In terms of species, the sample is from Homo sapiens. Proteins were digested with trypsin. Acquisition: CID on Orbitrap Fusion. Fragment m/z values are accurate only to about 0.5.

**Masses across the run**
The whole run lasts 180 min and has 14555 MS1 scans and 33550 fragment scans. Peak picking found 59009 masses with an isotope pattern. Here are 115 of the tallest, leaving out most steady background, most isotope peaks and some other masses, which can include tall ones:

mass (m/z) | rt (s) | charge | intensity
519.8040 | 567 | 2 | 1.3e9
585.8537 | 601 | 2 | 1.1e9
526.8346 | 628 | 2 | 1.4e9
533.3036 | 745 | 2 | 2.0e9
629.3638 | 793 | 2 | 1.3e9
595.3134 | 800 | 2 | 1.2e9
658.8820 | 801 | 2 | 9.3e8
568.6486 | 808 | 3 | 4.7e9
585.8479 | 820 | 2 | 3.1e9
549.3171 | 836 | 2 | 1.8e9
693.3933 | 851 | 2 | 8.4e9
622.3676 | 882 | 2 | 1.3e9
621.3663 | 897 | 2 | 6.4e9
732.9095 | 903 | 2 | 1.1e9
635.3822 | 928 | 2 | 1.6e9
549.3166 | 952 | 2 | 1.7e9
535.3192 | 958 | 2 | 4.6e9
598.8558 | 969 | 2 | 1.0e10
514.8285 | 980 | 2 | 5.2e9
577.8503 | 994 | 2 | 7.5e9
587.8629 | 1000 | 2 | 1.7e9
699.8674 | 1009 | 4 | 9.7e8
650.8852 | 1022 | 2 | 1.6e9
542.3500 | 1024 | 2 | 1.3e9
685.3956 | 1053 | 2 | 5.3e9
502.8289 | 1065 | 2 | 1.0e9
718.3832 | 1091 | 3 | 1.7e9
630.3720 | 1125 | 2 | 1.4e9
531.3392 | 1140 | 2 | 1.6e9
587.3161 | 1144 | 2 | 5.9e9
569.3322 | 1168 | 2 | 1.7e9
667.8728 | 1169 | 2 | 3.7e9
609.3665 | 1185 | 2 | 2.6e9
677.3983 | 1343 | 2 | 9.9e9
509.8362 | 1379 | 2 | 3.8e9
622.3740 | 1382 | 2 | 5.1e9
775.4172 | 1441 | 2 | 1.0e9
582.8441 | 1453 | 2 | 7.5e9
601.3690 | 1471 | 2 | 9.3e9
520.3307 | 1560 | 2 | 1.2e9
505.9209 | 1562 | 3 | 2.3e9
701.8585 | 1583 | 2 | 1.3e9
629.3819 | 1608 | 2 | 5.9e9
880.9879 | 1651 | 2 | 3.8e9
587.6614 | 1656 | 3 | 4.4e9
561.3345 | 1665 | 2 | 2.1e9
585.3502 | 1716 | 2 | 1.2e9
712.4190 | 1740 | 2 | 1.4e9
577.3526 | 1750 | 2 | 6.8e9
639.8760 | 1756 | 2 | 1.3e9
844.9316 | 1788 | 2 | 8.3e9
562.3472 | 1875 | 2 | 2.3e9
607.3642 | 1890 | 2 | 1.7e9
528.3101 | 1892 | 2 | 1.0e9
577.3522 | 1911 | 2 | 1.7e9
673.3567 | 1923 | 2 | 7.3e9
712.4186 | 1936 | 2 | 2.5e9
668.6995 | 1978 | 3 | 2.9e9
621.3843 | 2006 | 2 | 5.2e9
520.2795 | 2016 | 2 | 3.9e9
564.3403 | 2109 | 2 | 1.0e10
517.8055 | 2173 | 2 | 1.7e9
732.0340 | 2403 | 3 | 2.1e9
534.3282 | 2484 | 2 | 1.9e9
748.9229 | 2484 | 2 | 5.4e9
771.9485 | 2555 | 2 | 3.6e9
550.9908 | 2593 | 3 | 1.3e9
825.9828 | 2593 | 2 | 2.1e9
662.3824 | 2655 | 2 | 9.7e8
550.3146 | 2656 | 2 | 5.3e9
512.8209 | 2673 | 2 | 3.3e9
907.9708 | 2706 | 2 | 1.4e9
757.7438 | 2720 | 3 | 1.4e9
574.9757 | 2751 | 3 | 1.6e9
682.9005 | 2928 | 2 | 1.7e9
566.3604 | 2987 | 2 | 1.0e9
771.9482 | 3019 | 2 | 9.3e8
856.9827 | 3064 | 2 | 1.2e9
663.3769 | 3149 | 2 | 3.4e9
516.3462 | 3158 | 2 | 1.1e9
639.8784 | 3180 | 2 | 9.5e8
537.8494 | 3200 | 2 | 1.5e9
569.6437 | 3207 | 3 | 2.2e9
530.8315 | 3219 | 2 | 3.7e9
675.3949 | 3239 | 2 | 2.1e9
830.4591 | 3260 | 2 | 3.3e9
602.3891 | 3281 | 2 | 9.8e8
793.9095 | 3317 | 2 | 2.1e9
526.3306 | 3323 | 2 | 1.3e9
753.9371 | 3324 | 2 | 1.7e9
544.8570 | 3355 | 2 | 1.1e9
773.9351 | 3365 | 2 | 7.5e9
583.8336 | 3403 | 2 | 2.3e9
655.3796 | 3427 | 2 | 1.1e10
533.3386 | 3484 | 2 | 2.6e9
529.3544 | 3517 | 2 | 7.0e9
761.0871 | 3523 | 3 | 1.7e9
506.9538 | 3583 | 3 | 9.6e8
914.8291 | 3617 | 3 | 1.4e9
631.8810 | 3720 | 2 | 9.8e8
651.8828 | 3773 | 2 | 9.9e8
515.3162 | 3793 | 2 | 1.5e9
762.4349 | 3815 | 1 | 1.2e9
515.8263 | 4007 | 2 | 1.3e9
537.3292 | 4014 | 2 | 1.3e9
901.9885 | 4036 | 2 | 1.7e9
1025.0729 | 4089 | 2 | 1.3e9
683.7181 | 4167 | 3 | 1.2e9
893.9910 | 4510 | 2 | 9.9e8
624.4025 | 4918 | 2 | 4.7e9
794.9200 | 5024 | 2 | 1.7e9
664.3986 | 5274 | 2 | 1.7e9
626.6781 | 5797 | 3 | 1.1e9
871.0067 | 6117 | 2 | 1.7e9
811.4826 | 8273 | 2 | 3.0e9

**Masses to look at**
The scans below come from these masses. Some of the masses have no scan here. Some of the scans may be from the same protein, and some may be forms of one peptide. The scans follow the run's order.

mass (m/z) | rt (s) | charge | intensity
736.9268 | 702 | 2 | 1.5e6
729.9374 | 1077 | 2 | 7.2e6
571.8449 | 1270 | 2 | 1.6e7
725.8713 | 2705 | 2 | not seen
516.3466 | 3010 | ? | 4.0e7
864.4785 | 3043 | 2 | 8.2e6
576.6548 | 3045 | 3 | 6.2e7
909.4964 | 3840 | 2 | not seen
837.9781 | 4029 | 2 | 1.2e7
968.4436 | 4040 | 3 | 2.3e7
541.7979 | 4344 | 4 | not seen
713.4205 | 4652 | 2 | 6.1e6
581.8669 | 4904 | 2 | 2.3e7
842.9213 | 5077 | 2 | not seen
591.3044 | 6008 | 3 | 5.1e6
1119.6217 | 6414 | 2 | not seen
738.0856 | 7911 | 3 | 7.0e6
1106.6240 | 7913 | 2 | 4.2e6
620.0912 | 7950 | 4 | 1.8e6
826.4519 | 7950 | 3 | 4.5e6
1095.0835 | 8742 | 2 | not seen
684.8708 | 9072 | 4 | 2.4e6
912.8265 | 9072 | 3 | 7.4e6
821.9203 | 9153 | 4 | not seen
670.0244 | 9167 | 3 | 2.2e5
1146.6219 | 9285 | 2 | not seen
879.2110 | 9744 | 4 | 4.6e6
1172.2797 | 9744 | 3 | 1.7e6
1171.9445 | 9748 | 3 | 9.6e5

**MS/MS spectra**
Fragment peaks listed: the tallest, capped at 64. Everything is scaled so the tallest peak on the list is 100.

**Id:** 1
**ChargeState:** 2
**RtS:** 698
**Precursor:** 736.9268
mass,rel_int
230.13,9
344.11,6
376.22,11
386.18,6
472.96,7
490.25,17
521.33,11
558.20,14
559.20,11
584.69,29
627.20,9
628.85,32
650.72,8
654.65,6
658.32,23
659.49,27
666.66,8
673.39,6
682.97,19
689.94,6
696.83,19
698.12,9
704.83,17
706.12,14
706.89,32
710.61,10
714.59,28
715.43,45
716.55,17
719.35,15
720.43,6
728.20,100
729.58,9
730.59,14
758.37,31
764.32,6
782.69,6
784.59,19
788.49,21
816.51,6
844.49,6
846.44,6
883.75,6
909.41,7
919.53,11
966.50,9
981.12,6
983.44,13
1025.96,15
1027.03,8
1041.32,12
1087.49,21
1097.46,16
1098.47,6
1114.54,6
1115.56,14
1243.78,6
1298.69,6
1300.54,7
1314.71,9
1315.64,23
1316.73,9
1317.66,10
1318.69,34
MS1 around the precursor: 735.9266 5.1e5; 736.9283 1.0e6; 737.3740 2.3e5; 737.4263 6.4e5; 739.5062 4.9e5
First choice: [+229.1629]-RTVEMHNK[+229.1629]
Conf.: good
Assignments: {"y1": 376.22, "b1": 386.18, "y2": 490.25, "a3": 558.20, "y3": 627.20, "b4": 715.43, "b4 iso1": 716.55, "precursor-H2O++": 728.20, "y4": 758.37, "b5": 846.44, "b6-NH3": 966.50, "b6": 983.44, "y7": 1087.49, "b7": 1097.46, "b7 iso1": 1098.47}

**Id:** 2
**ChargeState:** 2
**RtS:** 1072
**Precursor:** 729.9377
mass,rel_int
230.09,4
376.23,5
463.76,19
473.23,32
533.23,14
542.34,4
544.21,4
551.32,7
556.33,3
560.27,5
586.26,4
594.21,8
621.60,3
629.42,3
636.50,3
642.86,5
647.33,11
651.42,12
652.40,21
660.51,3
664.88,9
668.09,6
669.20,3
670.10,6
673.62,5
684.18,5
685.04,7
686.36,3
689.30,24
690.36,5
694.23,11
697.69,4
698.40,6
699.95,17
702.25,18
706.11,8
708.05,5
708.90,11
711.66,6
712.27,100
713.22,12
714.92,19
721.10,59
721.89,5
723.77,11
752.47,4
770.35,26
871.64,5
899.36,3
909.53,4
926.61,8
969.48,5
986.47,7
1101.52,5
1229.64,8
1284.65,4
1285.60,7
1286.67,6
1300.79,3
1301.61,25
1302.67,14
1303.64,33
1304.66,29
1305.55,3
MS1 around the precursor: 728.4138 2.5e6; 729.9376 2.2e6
First choice: [+229.1629]-SSERPLSPK[+229.1629]
Conf.: firm
Assignments: {"y6++": 463.76, "y2": 473.23, "b3": 533.23, "y3": 560.27, "b4": 689.30, "b4 iso1": 690.36, "precursor-H2O++": 721.10, "y5-H2O": 752.47, "y5": 770.35, "b6": 899.36, "y6-NH3": 909.53, "y6": 926.61, "b7-NH3": 969.48, "b7": 986.47}

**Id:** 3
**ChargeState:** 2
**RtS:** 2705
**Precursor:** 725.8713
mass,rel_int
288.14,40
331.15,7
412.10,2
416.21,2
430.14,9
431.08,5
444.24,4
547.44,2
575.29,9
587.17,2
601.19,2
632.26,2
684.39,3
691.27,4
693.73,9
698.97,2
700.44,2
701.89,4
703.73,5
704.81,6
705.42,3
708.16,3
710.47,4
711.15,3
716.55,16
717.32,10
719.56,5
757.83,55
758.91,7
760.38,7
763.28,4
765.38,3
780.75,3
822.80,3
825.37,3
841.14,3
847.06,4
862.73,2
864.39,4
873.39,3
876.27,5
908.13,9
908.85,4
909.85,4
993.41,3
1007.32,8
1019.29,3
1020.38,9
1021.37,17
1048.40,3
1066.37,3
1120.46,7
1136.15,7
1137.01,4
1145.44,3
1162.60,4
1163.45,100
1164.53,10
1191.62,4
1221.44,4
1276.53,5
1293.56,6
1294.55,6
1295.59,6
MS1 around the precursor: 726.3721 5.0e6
First choice: [+229.1629]-TLMGQC[+57.0215]QDLR
Conf.: firm
Assignments: {"y2": 288.14, "b1": 331.15, "a2": 416.21, "y7-H2O++ or y7-NH3++": 430.14, "b2": 444.24, "b3": 575.29, "b4": 632.26, "y5": 691.27, "precursor-H2O++": 716.55, "b5": 760.38, "y7": 876.27, "y8": 1007.32, "a7": 1020.38, "b7": 1048.40, "y9": 1120.46, "b8-H2O": 1145.44, "b8": 1163.45, "b8 iso1": 1164.53, "b9": 1276.53}

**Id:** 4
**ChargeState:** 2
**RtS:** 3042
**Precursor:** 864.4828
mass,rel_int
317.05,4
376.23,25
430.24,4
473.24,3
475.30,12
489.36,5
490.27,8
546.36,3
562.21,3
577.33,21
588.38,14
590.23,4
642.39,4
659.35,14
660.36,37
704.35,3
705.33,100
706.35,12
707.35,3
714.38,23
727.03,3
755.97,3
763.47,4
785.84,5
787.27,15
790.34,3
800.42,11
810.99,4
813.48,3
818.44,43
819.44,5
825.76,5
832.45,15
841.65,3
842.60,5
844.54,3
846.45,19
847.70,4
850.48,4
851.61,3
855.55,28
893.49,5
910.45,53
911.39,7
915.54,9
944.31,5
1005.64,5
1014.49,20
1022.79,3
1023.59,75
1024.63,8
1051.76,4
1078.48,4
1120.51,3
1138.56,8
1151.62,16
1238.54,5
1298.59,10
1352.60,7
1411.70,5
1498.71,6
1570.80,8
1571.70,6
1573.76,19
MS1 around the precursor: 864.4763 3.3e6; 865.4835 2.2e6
First choice: [+229.1629]-SIC[+57.0215]DLPVHSNK[+229.1629]
Conf.: firm
Assignments: {"b1": 317.05, "y1": 376.23, "b2": 430.24, "y2-NH3": 473.24, "y2": 490.27, "a3": 562.21, "y3": 577.33, "b3": 590.23, "b4": 705.33, "b4 iso1": 706.35, "y4": 714.38, "b5-H2O": 800.42, "y5": 813.48, "b5": 818.44, "b5 iso1": 819.44, "precursor-H2O++": 855.55, "y6-NH3": 893.49, "y6": 910.45, "y6 iso1": 911.39, "b6": 915.54, "y7-H2O": 1005.64, "b7": 1014.49, "y7": 1023.59, "y7 iso1": 1024.63, "y8-H2O": 1120.51, "y8": 1138.56, "b8": 1151.62, "b9": 1238.54, "y9": 1298.59, "b10": 1352.60, "y10": 1411.70}

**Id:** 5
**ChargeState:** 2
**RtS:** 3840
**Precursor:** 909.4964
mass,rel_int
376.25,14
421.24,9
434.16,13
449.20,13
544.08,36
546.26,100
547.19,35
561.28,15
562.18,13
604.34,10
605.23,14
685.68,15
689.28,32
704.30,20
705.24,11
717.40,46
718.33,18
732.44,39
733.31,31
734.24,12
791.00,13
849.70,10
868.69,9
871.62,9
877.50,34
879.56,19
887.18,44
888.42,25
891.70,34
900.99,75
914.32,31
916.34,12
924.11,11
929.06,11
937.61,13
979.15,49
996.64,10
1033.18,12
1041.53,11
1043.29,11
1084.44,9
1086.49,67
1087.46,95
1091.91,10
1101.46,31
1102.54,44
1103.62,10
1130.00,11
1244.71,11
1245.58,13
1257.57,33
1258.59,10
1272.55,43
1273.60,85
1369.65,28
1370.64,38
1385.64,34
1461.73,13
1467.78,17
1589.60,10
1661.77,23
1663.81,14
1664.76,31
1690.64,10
First choice: [+229.1629]-EWGDGIRGLSLSAAR at M+1
Conf.: speculative
Assignments: {"y6": 604.34, "a4": 689.28, "y7": 717.40, "y7 iso1": 718.33, "b6": 887.18, "b7 or y10": 1043.29, "y13": 1272.55}

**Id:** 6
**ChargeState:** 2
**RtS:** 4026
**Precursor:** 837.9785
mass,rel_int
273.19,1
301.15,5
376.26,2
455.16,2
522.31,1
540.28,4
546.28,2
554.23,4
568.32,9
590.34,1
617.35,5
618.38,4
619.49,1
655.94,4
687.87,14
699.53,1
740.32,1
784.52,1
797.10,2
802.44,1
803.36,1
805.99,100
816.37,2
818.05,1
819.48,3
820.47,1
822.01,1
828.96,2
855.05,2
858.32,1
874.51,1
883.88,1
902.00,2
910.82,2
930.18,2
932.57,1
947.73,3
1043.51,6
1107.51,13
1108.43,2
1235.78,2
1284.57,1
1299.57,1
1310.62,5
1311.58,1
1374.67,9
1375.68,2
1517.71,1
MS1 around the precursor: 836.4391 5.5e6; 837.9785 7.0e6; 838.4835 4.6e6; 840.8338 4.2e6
First choice: [+229.1629]-APGIPSGM[+15.9949]ETLK[+229.1629]
Conf.: good
Assignments: {"a1": 273.19, "b1": 301.15, "y1": 376.26, "b3": 455.16, "a4": 540.28, "y8++": 554.23, "b4": 568.32, "y3": 590.34, "y11++": 687.87, "precursor-H2O++": 828.96, "y8": 1107.51, "y8 iso1": 1108.43, "y11": 1374.67, "y11 iso1": 1375.68}

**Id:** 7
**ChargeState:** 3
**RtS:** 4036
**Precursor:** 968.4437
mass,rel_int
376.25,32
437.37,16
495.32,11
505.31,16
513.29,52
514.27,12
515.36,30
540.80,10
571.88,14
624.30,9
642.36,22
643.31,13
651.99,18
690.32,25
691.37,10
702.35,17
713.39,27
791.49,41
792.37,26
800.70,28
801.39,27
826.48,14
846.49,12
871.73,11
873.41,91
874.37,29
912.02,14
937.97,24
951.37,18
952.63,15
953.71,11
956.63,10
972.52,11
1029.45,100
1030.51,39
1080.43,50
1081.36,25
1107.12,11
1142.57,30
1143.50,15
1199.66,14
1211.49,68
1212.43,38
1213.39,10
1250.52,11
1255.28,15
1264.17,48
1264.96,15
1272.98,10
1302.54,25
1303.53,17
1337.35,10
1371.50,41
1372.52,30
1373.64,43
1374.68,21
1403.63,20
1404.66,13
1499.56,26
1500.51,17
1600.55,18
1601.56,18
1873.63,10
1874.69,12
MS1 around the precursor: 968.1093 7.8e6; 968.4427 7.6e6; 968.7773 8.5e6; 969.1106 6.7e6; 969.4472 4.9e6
First choice: [+229.1629]-FQGQTC[+57.0215]EMC[+57.0215]QTC[+57.0215]LGVC[+57.0215]AEHK[+229.1629] at M+1
Conf.: good
Assignments: {"y1": 376.25, "y5++": 437.37, "y2-H2O": 495.32, "b2": 505.31, "y2": 513.29, "y2 iso1": 514.27, "y7++": 515.36, "b7++": 540.80, "y8++": 571.88, "y3-H2O": 624.30, "y3": 642.36, "y9++": 651.99, "b4": 690.32, "b4 iso1": 691.37, "y10++": 702.35, "y4": 713.39, "b5": 791.49, "b5 iso1": 792.37, "b11++": 800.70, "y12++": 846.49, "y5": 873.41, "y5 iso1": 874.37, "y13++": 912.02, "b6": 951.37, "y6": 972.52, "y7": 1029.45, "y7 iso1": 1030.51, "b7": 1080.43, "b7 iso1": 1081.36, "y16++": 1107.12, "y8": 1142.57, "y8 iso1": 1143.50, "y18++": 1199.66, "b8": 1211.49, "b8 iso1": 1212.43, "b19++": 1264.17, "y9": 1302.54, "y9 iso1": 1303.53, "b9": 1371.50, "b9 iso1": 1372.52, "y10": 1403.63, "y10 iso1": 1404.66, "b10": 1499.56, "b10 iso1": 1500.51, "b11": 1600.55, "b11 iso1": 1601.56, "b13": 1873.63, "b13 iso1": 1874.69}

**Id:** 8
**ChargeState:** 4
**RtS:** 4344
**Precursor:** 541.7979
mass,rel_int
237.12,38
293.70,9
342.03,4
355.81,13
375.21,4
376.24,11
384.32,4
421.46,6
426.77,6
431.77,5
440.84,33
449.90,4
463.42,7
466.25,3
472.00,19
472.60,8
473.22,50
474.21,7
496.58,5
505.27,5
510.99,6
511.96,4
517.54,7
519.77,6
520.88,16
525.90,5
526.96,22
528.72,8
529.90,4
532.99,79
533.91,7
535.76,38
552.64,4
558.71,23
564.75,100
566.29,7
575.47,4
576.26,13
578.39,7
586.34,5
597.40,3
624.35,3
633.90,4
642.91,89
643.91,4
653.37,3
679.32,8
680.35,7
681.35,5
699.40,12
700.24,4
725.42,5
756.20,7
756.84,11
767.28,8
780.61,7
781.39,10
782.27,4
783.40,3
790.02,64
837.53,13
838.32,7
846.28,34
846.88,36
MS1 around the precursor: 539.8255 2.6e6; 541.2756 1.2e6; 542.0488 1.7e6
First choice: RGAPPSSNIEDFHGLLPK[+229.1629]
Conf.: firm
Assignments: {"y2++": 237.12, "y3++": 293.70, "y1": 376.24, "b9++": 440.84, "y2": 473.22, "y2 iso1": 474.21, "b15+++": 526.96, "b16+++": 564.75, "b6": 566.29, "y3": 586.34, "y9++": 642.91, "b7": 653.37, "y4": 699.40, "y4 iso1": 700.24, "y11++": 756.84, "b8": 767.28, "b15++": 790.02, "b16-H2O++": 837.53, "b16++": 846.88}

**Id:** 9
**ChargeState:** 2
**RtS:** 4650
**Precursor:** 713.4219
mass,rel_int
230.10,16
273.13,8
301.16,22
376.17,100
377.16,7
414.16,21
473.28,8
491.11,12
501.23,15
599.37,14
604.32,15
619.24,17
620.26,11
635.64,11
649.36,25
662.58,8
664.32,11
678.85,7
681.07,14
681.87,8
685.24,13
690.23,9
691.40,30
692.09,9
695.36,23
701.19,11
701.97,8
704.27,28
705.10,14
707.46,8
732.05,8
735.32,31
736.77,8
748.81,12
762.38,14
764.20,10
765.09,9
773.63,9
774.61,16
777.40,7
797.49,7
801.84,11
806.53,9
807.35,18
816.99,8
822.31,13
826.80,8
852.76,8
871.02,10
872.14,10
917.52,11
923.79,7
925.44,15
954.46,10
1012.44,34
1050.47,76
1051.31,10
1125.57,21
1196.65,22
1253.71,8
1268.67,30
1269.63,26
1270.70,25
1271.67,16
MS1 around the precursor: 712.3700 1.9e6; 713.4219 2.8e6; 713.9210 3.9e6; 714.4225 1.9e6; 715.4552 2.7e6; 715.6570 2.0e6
First choice: [+229.1629]-ALSYASLDK[+229.1629]
Conf.: firm
Assignments: {"a1": 273.13, "b1": 301.16, "y1": 376.17, "y1 iso1": 377.16, "b2": 414.16, "y2": 491.11, "b3": 501.23, "y3": 604.32, "b4": 664.32, "y4": 691.40, "precursor-H2O++": 704.27, "a5": 707.46, "b5": 735.32, "y5": 762.38, "b6": 822.31, "b7-H2O": 917.52, "y6": 925.44, "y7": 1012.44, "b8": 1050.47, "b8 iso1": 1051.31, "y8": 1125.57}

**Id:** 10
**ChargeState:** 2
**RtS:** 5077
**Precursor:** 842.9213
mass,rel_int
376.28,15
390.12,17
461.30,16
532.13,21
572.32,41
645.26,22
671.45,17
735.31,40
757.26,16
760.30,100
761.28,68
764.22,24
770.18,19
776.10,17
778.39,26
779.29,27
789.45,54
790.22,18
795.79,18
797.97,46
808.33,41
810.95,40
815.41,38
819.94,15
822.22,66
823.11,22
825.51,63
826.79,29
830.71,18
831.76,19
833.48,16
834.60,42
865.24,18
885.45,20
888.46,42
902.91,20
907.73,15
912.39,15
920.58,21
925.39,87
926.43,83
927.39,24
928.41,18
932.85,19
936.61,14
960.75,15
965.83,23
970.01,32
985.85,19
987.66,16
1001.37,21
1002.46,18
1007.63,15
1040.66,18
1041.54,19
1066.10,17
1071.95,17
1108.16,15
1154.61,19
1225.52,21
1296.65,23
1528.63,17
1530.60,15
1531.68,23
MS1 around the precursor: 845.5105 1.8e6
First choice: [+229.1629]-C[+57.0215]AALDGAIYC[+57.0215]VSR
Conf.: firm
Assignments: {"b1": 390.12, "b2": 461.30, "b3": 532.13, "b4": 645.26, "b5": 760.30, "y6-H2O": 779.29, "b7": 888.46, "y8": 925.39, "b8": 1001.37, "y9": 1040.66}

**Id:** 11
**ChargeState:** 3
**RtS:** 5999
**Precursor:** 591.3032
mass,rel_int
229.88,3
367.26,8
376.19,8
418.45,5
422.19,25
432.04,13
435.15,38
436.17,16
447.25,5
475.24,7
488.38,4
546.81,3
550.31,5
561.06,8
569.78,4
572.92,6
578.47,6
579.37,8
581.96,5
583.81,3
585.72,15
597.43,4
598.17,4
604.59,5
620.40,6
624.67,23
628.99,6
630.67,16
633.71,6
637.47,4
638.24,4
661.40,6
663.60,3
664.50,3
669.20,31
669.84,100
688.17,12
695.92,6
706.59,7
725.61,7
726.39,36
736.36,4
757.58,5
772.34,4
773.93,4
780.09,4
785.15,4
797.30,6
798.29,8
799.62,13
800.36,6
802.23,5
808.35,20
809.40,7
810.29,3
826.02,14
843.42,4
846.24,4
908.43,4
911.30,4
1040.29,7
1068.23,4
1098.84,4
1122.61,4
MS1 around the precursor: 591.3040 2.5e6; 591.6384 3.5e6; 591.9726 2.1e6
First choice: [+229.1629]-ARFEELC[+57.0215]SDLFR
Conf.: firm
Assignments: {"b5++": 432.04, "y3": 435.15, "b6++": 488.38, "y4": 550.31, "precursor-H2O+++": 585.72, "y5": 637.47, "b9++": 669.20, "y11++": 736.36, "y6": 797.30, "b11++": 799.62}

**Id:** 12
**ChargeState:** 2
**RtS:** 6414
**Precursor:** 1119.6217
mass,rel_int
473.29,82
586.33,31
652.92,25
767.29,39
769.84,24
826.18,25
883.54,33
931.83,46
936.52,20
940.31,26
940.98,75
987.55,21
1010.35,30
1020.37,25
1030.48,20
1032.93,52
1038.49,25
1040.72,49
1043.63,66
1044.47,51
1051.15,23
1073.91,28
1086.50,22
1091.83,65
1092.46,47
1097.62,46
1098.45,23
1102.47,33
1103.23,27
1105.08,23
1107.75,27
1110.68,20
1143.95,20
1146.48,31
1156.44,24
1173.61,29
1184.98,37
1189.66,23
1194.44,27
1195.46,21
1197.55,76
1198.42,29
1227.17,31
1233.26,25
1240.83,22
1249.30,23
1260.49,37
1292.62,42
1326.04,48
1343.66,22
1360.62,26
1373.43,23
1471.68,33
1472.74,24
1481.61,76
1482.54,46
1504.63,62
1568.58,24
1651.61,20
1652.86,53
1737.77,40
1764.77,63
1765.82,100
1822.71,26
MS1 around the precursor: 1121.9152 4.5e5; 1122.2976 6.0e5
First choice: [+229.1629]-GAPPSSNIEDFHGLLPK[+229.1629] at M+1
Conf.: fair
Assignments: {"y2": 473.29, "y3": 586.33, "b13++": 769.84, "b8-NH3": 936.52, "y15++": 940.98, "y7": 1040.72, "b10": 1197.55, "b10 iso1": 1198.42, "b12": 1481.61, "b12 iso1": 1482.54, "b14": 1651.61, "b15": 1764.77}

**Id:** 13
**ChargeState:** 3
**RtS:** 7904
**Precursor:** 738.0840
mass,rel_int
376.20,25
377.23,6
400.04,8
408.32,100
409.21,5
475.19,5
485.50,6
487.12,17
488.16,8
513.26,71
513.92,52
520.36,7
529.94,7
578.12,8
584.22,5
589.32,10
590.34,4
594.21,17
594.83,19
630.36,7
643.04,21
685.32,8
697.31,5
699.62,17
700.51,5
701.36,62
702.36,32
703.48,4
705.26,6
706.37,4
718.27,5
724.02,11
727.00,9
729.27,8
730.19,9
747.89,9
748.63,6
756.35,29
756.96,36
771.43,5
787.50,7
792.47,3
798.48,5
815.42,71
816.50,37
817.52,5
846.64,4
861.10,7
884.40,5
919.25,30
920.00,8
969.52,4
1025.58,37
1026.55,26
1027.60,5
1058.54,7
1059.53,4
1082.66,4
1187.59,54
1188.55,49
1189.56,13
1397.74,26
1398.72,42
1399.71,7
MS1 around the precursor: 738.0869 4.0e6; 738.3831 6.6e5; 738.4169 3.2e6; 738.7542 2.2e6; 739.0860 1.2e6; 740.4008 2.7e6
First choice: [+229.1629]-GPVFAPPYEPLPENVK[+229.1629]
Conf.: firm
Assignments: {"y1": 376.20, "y1 iso1": 377.23, "y5++": 408.32, "y2": 475.19, "y7++": 513.26, "b8++": 529.94, "y3": 589.32, "y3 iso1": 590.34, "b9++": 594.21, "b4": 630.36, "b10++": 643.04, "b11++": 699.62, "b5": 701.36, "b5 iso1": 702.36, "y4": 718.27, "y11++": 756.35, "y5": 815.42, "y5 iso1": 816.50, "b15++": 919.25, "y7": 1025.58, "y7 iso1": 1026.55, "b8": 1058.54, "b8 iso1": 1059.53, "b9": 1187.59, "b9 iso1": 1188.55, "b11": 1397.74}

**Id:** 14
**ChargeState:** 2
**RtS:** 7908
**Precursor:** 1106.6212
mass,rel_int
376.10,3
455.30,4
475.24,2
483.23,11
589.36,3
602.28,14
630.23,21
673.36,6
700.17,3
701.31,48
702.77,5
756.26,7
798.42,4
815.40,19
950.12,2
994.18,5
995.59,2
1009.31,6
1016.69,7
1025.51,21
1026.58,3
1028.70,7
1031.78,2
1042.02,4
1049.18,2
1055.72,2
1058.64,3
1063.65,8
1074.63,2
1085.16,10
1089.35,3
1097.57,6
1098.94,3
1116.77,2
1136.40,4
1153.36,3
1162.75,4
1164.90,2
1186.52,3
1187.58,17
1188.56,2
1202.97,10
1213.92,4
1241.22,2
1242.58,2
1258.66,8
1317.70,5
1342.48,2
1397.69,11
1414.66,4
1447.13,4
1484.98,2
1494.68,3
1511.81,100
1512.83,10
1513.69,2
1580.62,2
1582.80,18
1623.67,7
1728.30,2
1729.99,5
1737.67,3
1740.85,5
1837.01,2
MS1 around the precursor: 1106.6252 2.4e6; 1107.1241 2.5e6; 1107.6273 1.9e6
Same neutral mass as scan 13, at another charge and at about the same time. Recurring here: that scan's b9, b11, y1, y2, y3, y5, y7 and y11++.
First choice: [+229.1629]-GPVFAPPYEPLPENVK[+229.1629]
Conf.: firm
Assignments: {"y1": 376.10, "a3": 455.30, "y2": 475.24, "b3": 483.23, "y3": 589.36, "a4": 602.28, "b4": 630.23, "a5": 673.36, "b5": 701.31, "y11++": 756.26, "y5": 815.40, "y7": 1025.51, "y7 iso1": 1026.58, "b8": 1058.64, "precursor-H2O++": 1097.57, "b9": 1187.58, "b9 iso1": 1188.56, "y9": 1317.70, "b11": 1397.69, "y10": 1414.66, "y11": 1511.81, "y11 iso1": 1512.83, "y12": 1582.80, "b13": 1623.67, "y13": 1729.99, "b15": 1837.01}

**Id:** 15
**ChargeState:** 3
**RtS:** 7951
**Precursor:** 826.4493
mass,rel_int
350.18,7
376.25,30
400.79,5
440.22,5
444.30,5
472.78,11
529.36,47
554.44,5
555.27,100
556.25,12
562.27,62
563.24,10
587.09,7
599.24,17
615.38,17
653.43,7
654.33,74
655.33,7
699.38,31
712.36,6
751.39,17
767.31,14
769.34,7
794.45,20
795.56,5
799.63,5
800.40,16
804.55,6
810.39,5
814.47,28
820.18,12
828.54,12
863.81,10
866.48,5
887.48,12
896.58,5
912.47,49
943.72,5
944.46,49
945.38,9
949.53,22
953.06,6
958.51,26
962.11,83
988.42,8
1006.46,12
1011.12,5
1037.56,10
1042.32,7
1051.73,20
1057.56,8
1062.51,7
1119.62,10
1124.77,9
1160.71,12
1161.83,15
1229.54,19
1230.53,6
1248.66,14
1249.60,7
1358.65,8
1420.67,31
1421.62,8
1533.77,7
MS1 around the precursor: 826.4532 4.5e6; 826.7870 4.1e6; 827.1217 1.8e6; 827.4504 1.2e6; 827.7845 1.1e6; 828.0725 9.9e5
First choice: [+229.1629]-PLDVPAPSLEGDLGSTHWK[+229.1629]
Conf.: firm
Assignments: {"y3++": 350.18, "y1": 376.25, "y4++": 400.79, "b2": 440.22, "y5++": 444.30, "y6++": 472.78, "y7++": 529.36, "b3": 555.27, "b3 iso1": 556.25, "y2": 562.27, "y2 iso1": 563.24, "y9++": 615.38, "b11++": 653.43, "b4": 654.33, "b4 iso1": 655.33, "y3": 699.38, "b5": 751.39, "b13++": 767.31, "a6": 794.45, "y4": 800.40, "b6-H2O": 804.55, "y13++": 828.54, "y14++": 863.81, "y5": 887.48, "y15++": 912.47, "y6": 944.46, "y6 iso1": 945.38, "b17-H2O++": 949.53, "y16-H2O++": 953.06, "b17++": 958.51, "y16++": 962.11, "b8-H2O": 988.42, "b8": 1006.46, "b18++": 1051.73, "y7": 1057.56, "b9": 1119.62, "y9": 1229.54, "y9 iso1": 1230.53, "b10": 1248.66, "b10 iso1": 1249.60, "y10": 1358.65, "b12": 1420.67, "b12 iso1": 1421.62, "b13": 1533.77}

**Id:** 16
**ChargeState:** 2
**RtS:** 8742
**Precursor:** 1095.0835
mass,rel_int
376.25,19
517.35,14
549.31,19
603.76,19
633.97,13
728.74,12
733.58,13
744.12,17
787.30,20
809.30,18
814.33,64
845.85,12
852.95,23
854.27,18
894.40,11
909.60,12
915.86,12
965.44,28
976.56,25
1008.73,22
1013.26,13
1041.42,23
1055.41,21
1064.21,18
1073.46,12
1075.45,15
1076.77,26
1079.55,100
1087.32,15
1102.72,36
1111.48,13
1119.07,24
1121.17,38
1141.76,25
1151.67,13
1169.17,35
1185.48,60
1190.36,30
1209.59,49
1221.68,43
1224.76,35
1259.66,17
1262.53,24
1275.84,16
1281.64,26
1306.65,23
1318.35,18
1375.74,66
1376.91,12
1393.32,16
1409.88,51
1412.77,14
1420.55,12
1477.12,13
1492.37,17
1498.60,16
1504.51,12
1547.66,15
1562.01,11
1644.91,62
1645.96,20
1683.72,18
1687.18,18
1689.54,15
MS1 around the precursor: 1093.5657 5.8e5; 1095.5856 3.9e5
First choice: [+229.1629]-EWPGDLYNNSVIVQAVR
Conf.: good
Assignments: {"a2": 517.35, "b5": 814.33, "b6-H2O": 909.60, "y16++": 915.86, "y11": 1262.53, "y12": 1375.74, "y12 iso1": 1376.91, "b11": 1504.51, "y14": 1547.66, "y15": 1644.91, "y15 iso1": 1645.96}

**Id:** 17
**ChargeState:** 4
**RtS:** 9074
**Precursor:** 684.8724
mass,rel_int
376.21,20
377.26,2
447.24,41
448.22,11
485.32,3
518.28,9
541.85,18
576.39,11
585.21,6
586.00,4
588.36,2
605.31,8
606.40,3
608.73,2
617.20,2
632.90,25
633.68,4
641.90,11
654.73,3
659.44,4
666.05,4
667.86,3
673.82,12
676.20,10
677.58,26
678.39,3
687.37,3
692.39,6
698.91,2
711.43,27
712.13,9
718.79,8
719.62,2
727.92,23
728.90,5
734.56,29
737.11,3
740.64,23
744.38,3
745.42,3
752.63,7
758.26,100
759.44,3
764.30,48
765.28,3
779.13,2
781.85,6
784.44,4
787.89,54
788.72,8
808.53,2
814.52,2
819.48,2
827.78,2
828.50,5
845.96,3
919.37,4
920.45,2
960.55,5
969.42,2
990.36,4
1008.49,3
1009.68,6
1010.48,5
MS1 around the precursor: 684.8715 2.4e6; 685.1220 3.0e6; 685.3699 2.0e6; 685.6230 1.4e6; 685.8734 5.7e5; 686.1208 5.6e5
First choice: [+229.1629]-ATDAVGPQLSLANC[+57.0215]YEVLSAAK[+229.1629]
Conf.: firm
Assignments: {"y1": 376.21, "y1 iso1": 377.26, "y2": 447.24, "y2 iso1": 448.22, "y3": 518.28, "b9++": 541.85, "y4": 605.31, "y4 iso1": 606.40, "b11-H2O++": 632.90, "b11++": 641.90, "b12++": 677.58, "b5": 687.37, "y11++": 727.92, "b13++": 734.56, "b6": 744.38, "y12++": 784.44, "b8": 969.42}

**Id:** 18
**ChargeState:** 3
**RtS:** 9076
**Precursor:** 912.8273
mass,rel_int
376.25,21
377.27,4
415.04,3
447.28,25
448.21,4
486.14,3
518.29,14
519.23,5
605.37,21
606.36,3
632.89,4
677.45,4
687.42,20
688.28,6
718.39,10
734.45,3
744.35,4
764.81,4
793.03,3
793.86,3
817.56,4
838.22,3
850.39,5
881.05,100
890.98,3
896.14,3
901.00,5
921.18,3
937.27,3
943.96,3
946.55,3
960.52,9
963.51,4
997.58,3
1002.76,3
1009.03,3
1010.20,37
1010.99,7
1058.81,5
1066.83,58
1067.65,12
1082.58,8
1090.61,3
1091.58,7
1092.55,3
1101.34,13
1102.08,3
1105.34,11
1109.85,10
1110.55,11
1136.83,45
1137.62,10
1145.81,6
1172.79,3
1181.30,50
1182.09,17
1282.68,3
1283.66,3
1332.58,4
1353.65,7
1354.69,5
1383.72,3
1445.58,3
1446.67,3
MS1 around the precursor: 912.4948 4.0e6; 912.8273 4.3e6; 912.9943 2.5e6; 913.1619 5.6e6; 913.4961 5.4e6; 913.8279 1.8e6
The same neutral mass as scan 17, at another charge and at about the same time. The peaks in common include that scan's b5, b6, b12++, b13++, y1, y2, y3 and y4.
First choice: [+229.1629]-ATDAVGPQLSLANC[+57.0215]YEVLSAAK[+229.1629]
Conf.: firm
Assignments: {"y1": 376.25, "y1 iso1": 377.27, "y2": 447.28, "y2 iso1": 448.21, "y3": 518.29, "y3 iso1": 519.23, "y4": 605.37, "y4 iso1": 606.36, "b11-H2O++": 632.89, "b12++": 677.45, "b5": 687.42, "b5 iso1": 688.28, "y5": 718.39, "b13++": 734.45, "b6": 744.35, "y6": 817.56, "y7": 946.55, "b16++": 960.52, "b17++": 1010.20, "b18++": 1066.83, "b9": 1082.58, "y8-H2O": 1091.58, "y19++ or b19++": 1110.55, "b20-H2O++": 1136.83, "b21++": 1181.30, "b11": 1282.68, "b11 iso1": 1283.66, "b12": 1353.65, "b12 iso1": 1354.69, "y10": 1383.72}

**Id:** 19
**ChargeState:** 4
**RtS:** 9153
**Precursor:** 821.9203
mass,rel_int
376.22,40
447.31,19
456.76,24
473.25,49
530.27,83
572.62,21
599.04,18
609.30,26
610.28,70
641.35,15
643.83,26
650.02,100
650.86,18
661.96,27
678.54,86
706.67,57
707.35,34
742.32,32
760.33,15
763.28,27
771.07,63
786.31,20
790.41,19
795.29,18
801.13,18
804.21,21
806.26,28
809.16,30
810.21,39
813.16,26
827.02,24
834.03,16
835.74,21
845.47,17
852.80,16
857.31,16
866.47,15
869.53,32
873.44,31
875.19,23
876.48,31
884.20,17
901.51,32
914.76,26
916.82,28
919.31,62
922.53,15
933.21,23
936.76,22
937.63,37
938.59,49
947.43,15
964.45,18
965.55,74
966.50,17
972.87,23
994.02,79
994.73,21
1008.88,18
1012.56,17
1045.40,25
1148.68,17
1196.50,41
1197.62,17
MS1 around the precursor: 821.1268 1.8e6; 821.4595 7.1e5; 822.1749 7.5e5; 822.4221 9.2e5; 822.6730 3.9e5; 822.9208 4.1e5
First choice: ELEQVC[+57.0215]NPIISGLYQGAGGPGPGGFGAQGPK[+229.1629]
Conf.: firm
Assignments: {"y1": 376.22, "y2": 473.25, "y3": 530.27, "y4-NH3": 641.35, "y12++": 650.02, "y13++": 678.54, "y15++": 742.32, "y16++": 771.07, "y6": 786.31, "b16++": 901.51, "b18++": 965.55, "y19++": 972.87, "b19++": 994.02, "b10": 1196.50, "b10 iso1": 1197.62}

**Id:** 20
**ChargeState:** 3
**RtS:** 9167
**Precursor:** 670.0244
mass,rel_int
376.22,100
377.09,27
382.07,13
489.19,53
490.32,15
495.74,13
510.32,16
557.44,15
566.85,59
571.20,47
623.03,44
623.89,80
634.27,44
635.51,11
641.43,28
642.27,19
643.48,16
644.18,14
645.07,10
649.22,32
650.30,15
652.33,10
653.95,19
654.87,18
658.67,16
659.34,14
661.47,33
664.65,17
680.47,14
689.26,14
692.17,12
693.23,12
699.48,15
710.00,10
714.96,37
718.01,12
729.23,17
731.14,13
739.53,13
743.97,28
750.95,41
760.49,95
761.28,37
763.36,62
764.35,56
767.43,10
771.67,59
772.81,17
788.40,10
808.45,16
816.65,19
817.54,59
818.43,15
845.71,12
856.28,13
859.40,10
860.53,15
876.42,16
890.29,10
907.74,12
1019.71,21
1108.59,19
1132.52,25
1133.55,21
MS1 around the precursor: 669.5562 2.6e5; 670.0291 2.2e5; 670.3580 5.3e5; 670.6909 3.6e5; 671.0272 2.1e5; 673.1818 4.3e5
First choice: [+229.1629]-NSFNPDDIINC[+57.0215]LK[+229.1629]
Conf.: firm
Assignments: {"y1": 376.22, "y1 iso1": 377.09, "y2": 489.19, "y2 iso1": 490.32, "y6++": 495.74, "b7++": 510.32, "b8++": 566.85, "b9++": 623.03, "y3": 649.22, "y3 iso1": 650.30, "y9++": 658.67, "b10++": 680.47, "b4": 692.17, "b11++": 760.49, "y4": 763.36, "y5-NH3": 859.40, "y5": 876.42, "b8": 1132.52, "b8 iso1": 1133.55}

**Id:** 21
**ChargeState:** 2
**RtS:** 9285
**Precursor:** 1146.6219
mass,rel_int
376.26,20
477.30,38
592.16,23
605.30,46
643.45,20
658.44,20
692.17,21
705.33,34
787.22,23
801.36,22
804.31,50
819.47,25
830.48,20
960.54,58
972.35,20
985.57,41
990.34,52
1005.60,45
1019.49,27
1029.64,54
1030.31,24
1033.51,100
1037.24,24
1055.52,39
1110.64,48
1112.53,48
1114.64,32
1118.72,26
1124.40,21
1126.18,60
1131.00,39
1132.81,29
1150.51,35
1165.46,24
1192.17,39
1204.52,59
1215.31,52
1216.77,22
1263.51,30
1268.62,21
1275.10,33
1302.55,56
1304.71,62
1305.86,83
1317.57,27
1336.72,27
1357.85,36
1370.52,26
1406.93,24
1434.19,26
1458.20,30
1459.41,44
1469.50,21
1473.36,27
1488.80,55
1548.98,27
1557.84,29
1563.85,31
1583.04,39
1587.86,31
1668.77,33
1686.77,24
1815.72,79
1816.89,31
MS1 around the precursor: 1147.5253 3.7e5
First choice: [+229.1629]-SC[+57.0215]EVVSVC[+57.0215]LPLNLDTK[+229.1629]
Conf.: firm
Assignments: {"y1": 376.26, "y2": 477.30, "y3": 592.16, "y4 or b4": 705.33, "y5-H2O": 801.36, "b5": 804.31, "y5": 819.47, "b7-H2O": 972.35, "b7": 990.34, "y7": 1029.64, "b8": 1150.51, "b9": 1263.51, "y9": 1302.55, "y11": 1488.80, "y12": 1587.86, "y13": 1686.77, "b14 or y14": 1815.72}

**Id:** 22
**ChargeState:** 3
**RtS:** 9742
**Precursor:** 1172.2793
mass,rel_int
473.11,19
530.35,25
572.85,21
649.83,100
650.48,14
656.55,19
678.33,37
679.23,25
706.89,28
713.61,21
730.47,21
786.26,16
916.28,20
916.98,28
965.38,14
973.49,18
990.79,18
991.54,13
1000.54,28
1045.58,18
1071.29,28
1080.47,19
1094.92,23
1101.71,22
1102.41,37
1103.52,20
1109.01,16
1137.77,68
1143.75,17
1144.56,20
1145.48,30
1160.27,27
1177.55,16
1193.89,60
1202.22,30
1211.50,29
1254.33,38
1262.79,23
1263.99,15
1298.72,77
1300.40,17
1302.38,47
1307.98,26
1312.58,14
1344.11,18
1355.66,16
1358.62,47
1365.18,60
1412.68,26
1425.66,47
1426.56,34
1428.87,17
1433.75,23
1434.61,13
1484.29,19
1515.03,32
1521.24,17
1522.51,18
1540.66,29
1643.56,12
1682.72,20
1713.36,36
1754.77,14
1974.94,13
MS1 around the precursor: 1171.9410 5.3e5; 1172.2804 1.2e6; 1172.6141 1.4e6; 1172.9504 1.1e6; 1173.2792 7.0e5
First choice: [+229.1629]-ELEQVC[+57.0215]NPIISGLYQGAGGPGPGGFGAQGPK[+229.1629] at M+1
Conf.: tentative
Other candidates: [+229.1629]-ELEQVC[+57.0215]NPIISGLYQ[+0.9840]GAGGPGPGGFGAQGPK[+229.1629] (speculative)
The 1 Da shift has two readings: isotope or deamidation.
Assignments (top candidate): {"y2": 473.11, "y3": 530.35, "y10++": 572.85, "y12++": 649.83, "y13++": 678.33, "y14++": 706.89, "y6": 786.26, "y18++": 916.28, "y8-NH3 or y19++": 973.49, "b18++": 1080.47, "y22++": 1101.71, "b7": 1102.41, "b7 iso1": 1103.52, "b19++": 1109.01, "y10": 1144.56, "b23++": 1262.79, "y12": 1298.72, "b9": 1312.58, "y26++": 1344.11, "y13": 1355.66, "y14": 1412.68, "b10": 1425.66, "b10 iso1": 1426.56, "b27++": 1428.87, "b29++": 1521.24, "y16": 1540.66, "b13": 1682.72}

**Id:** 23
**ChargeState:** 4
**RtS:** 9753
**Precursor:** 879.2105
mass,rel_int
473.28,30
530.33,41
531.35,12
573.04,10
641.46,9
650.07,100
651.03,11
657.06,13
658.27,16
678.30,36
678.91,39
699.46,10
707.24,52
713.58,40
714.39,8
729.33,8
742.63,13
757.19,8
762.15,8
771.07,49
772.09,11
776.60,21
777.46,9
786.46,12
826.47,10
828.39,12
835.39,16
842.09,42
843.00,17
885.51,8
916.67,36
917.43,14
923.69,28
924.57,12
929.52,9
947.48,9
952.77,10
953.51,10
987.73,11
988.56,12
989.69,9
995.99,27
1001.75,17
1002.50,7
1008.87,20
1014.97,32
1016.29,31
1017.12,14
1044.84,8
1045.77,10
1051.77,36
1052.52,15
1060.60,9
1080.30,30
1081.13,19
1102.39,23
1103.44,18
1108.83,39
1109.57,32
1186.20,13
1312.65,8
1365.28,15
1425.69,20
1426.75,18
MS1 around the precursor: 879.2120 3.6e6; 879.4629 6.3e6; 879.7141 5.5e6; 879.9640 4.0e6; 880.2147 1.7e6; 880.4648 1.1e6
Against scan 19, the neutral mass is about 229.16 Da heavier. The peaks in common include scan 19's y2, y3, y6, y12++, y13++, y15++ and y16++. Moved by the same mass, divided by the ion's charge: that scan's b10 to 1425.69, b16++ to 1016.29, b18++ to 1080.30, b19++ to 1108.83.
First choice: [+229.1629]-ELEQVC[+57.0215]NPIISGLYQGAGGPGPGGFGAQGPK[+229.1629]
Conf.: firm
Assignments: {"y2": 473.28, "y3": 530.33, "y3 iso1": 531.35, "y12++": 650.07, "y4": 658.27, "y13++": 678.30, "y15++": 742.63, "b11++": 757.19, "y16++": 771.07, "y6": 786.46, "b5": 828.39, "y17++": 835.39, "y18++": 916.67, "b15++": 987.73, "b6": 988.56, "b6 iso1": 989.69, "y20++": 1001.75, "b16++": 1016.29, "y21++": 1044.84, "b17++": 1051.77, "b18++": 1080.30, "b7": 1102.39, "b7 iso1": 1103.44, "b19++": 1108.83, "b9": 1312.65, "b10": 1425.69, "b10 iso1": 1426.75}

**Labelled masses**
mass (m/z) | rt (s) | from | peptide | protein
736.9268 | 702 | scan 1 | [+229.1629]-RTVEMHNK[+229.1629] | HK1
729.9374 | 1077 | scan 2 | [+229.1629]-SSERPLSPK[+229.1629] | ARHGEF6
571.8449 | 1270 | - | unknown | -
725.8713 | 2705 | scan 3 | [+229.1629]-TLMGQC[+57.0215]QDLR | ARHGEF6
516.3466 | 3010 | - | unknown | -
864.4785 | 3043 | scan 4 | [+229.1629]-SIC[+57.0215]DLPVHSNK[+229.1629] | MATR3
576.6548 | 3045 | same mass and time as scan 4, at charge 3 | [+229.1629]-SIC[+57.0215]DLPVHSNK[+229.1629] | MATR3
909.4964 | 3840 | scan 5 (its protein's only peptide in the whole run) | [+229.1629]-EWGDGIRGLSLSAAR at M+1 (only a guess) | SLC12A4 (or a close relative), if the peptide is right (rests on one peptide)
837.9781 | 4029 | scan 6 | [+229.1629]-APGIPSGM[+15.9949]ETLK[+229.1629] | SULT1A1
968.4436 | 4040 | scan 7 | [+229.1629]-FQGQTC[+57.0215]EMC[+57.0215]QTC[+57.0215]LGVC[+57.0215]AEHK[+229.1629] at M+1 | ITGB1
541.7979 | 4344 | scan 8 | RGAPPSSNIEDFHGLLPK[+229.1629] | MATR3
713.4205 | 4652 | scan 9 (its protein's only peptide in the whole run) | [+229.1629]-ALSYASLDK[+229.1629] | RICTOR (rests on one peptide)
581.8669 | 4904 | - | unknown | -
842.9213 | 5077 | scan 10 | [+229.1629]-C[+57.0215]AALDGAIYC[+57.0215]VSR | KBTBD11
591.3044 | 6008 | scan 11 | [+229.1629]-ARFEELC[+57.0215]SDLFR | HSPA1A (or a close relative)
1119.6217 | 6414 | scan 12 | [+229.1629]-GAPPSSNIEDFHGLLPK[+229.1629] at M+1 (uncertain) | MATR3, if the peptide is right
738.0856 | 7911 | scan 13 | [+229.1629]-GPVFAPPYEPLPENVK[+229.1629] | TOP1
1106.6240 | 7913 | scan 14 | [+229.1629]-GPVFAPPYEPLPENVK[+229.1629] | TOP1
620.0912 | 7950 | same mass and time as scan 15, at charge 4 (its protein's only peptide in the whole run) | [+229.1629]-PLDVPAPSLEGDLGSTHWK[+229.1629] | SYNM (rests on one peptide)
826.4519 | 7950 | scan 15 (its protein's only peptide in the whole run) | [+229.1629]-PLDVPAPSLEGDLGSTHWK[+229.1629] | SYNM (rests on one peptide)
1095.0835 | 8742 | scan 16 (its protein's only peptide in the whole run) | [+229.1629]-EWPGDLYNNSVIVQAVR | VPS41 (rests on one peptide)
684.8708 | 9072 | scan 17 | [+229.1629]-ATDAVGPQLSLANC[+57.0215]YEVLSAAK[+229.1629] | KBTBD11
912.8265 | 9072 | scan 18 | [+229.1629]-ATDAVGPQLSLANC[+57.0215]YEVLSAAK[+229.1629] | KBTBD11
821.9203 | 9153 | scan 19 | ELEQVC[+57.0215]NPIISGLYQGAGGPGPGGFGAQGPK[+229.1629] | HSPA1A
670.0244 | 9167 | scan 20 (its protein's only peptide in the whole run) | [+229.1629]-NSFNPDDIINC[+57.0215]LK[+229.1629] | TGFBRAP1 (rests on one peptide)
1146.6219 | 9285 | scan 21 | [+229.1629]-SC[+57.0215]EVVSVC[+57.0215]LPLNLDTK[+229.1629] | PROS1
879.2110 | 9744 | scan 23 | [+229.1629]-ELEQVC[+57.0215]NPIISGLYQGAGGPGPGGFGAQGPK[+229.1629] | HSPA1A
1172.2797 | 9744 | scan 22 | [+229.1629]-ELEQVC[+57.0215]NPIISGLYQGAGGPGPGGFGAQGPK[+229.1629] at M+1 (uncertain) | HSPA1A
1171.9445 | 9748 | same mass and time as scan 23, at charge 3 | [+229.1629]-ELEQVC[+57.0215]NPIISGLYQGAGGPGPGGFGAQGPK[+229.1629] | HSPA1A

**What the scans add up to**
- Scans 2 and 3: 2 peptides of Rho guanine nucleotide exchange factor 6 (ARHGEF6, Q15052). These scans cover residues 219-227 and 413-422 of its 776 residues.
- Scans 4 and 8: 2 peptides of Matrin-3 (MATR3, P43243). These scans cover residues 270-287 and 294-304 of its 847 residues. Scan 12 may belong here too.
- Scans 10, 17 and 18: 2 peptides of Kelch repeat and BTB domain-containing protein 11 (KBTBD11, O94819). These scans cover residues 223-244 and 555-567 of its 623 residues.
- Scans 11, 19, 22 and 23: 2 peptides of Heat shock 70 kDa protein 1A (HSPA1A, P0DMV8). These scans cover residues 300-311 and 598-628 of its 641 residues. 1 of the peptides could also come from a close relative.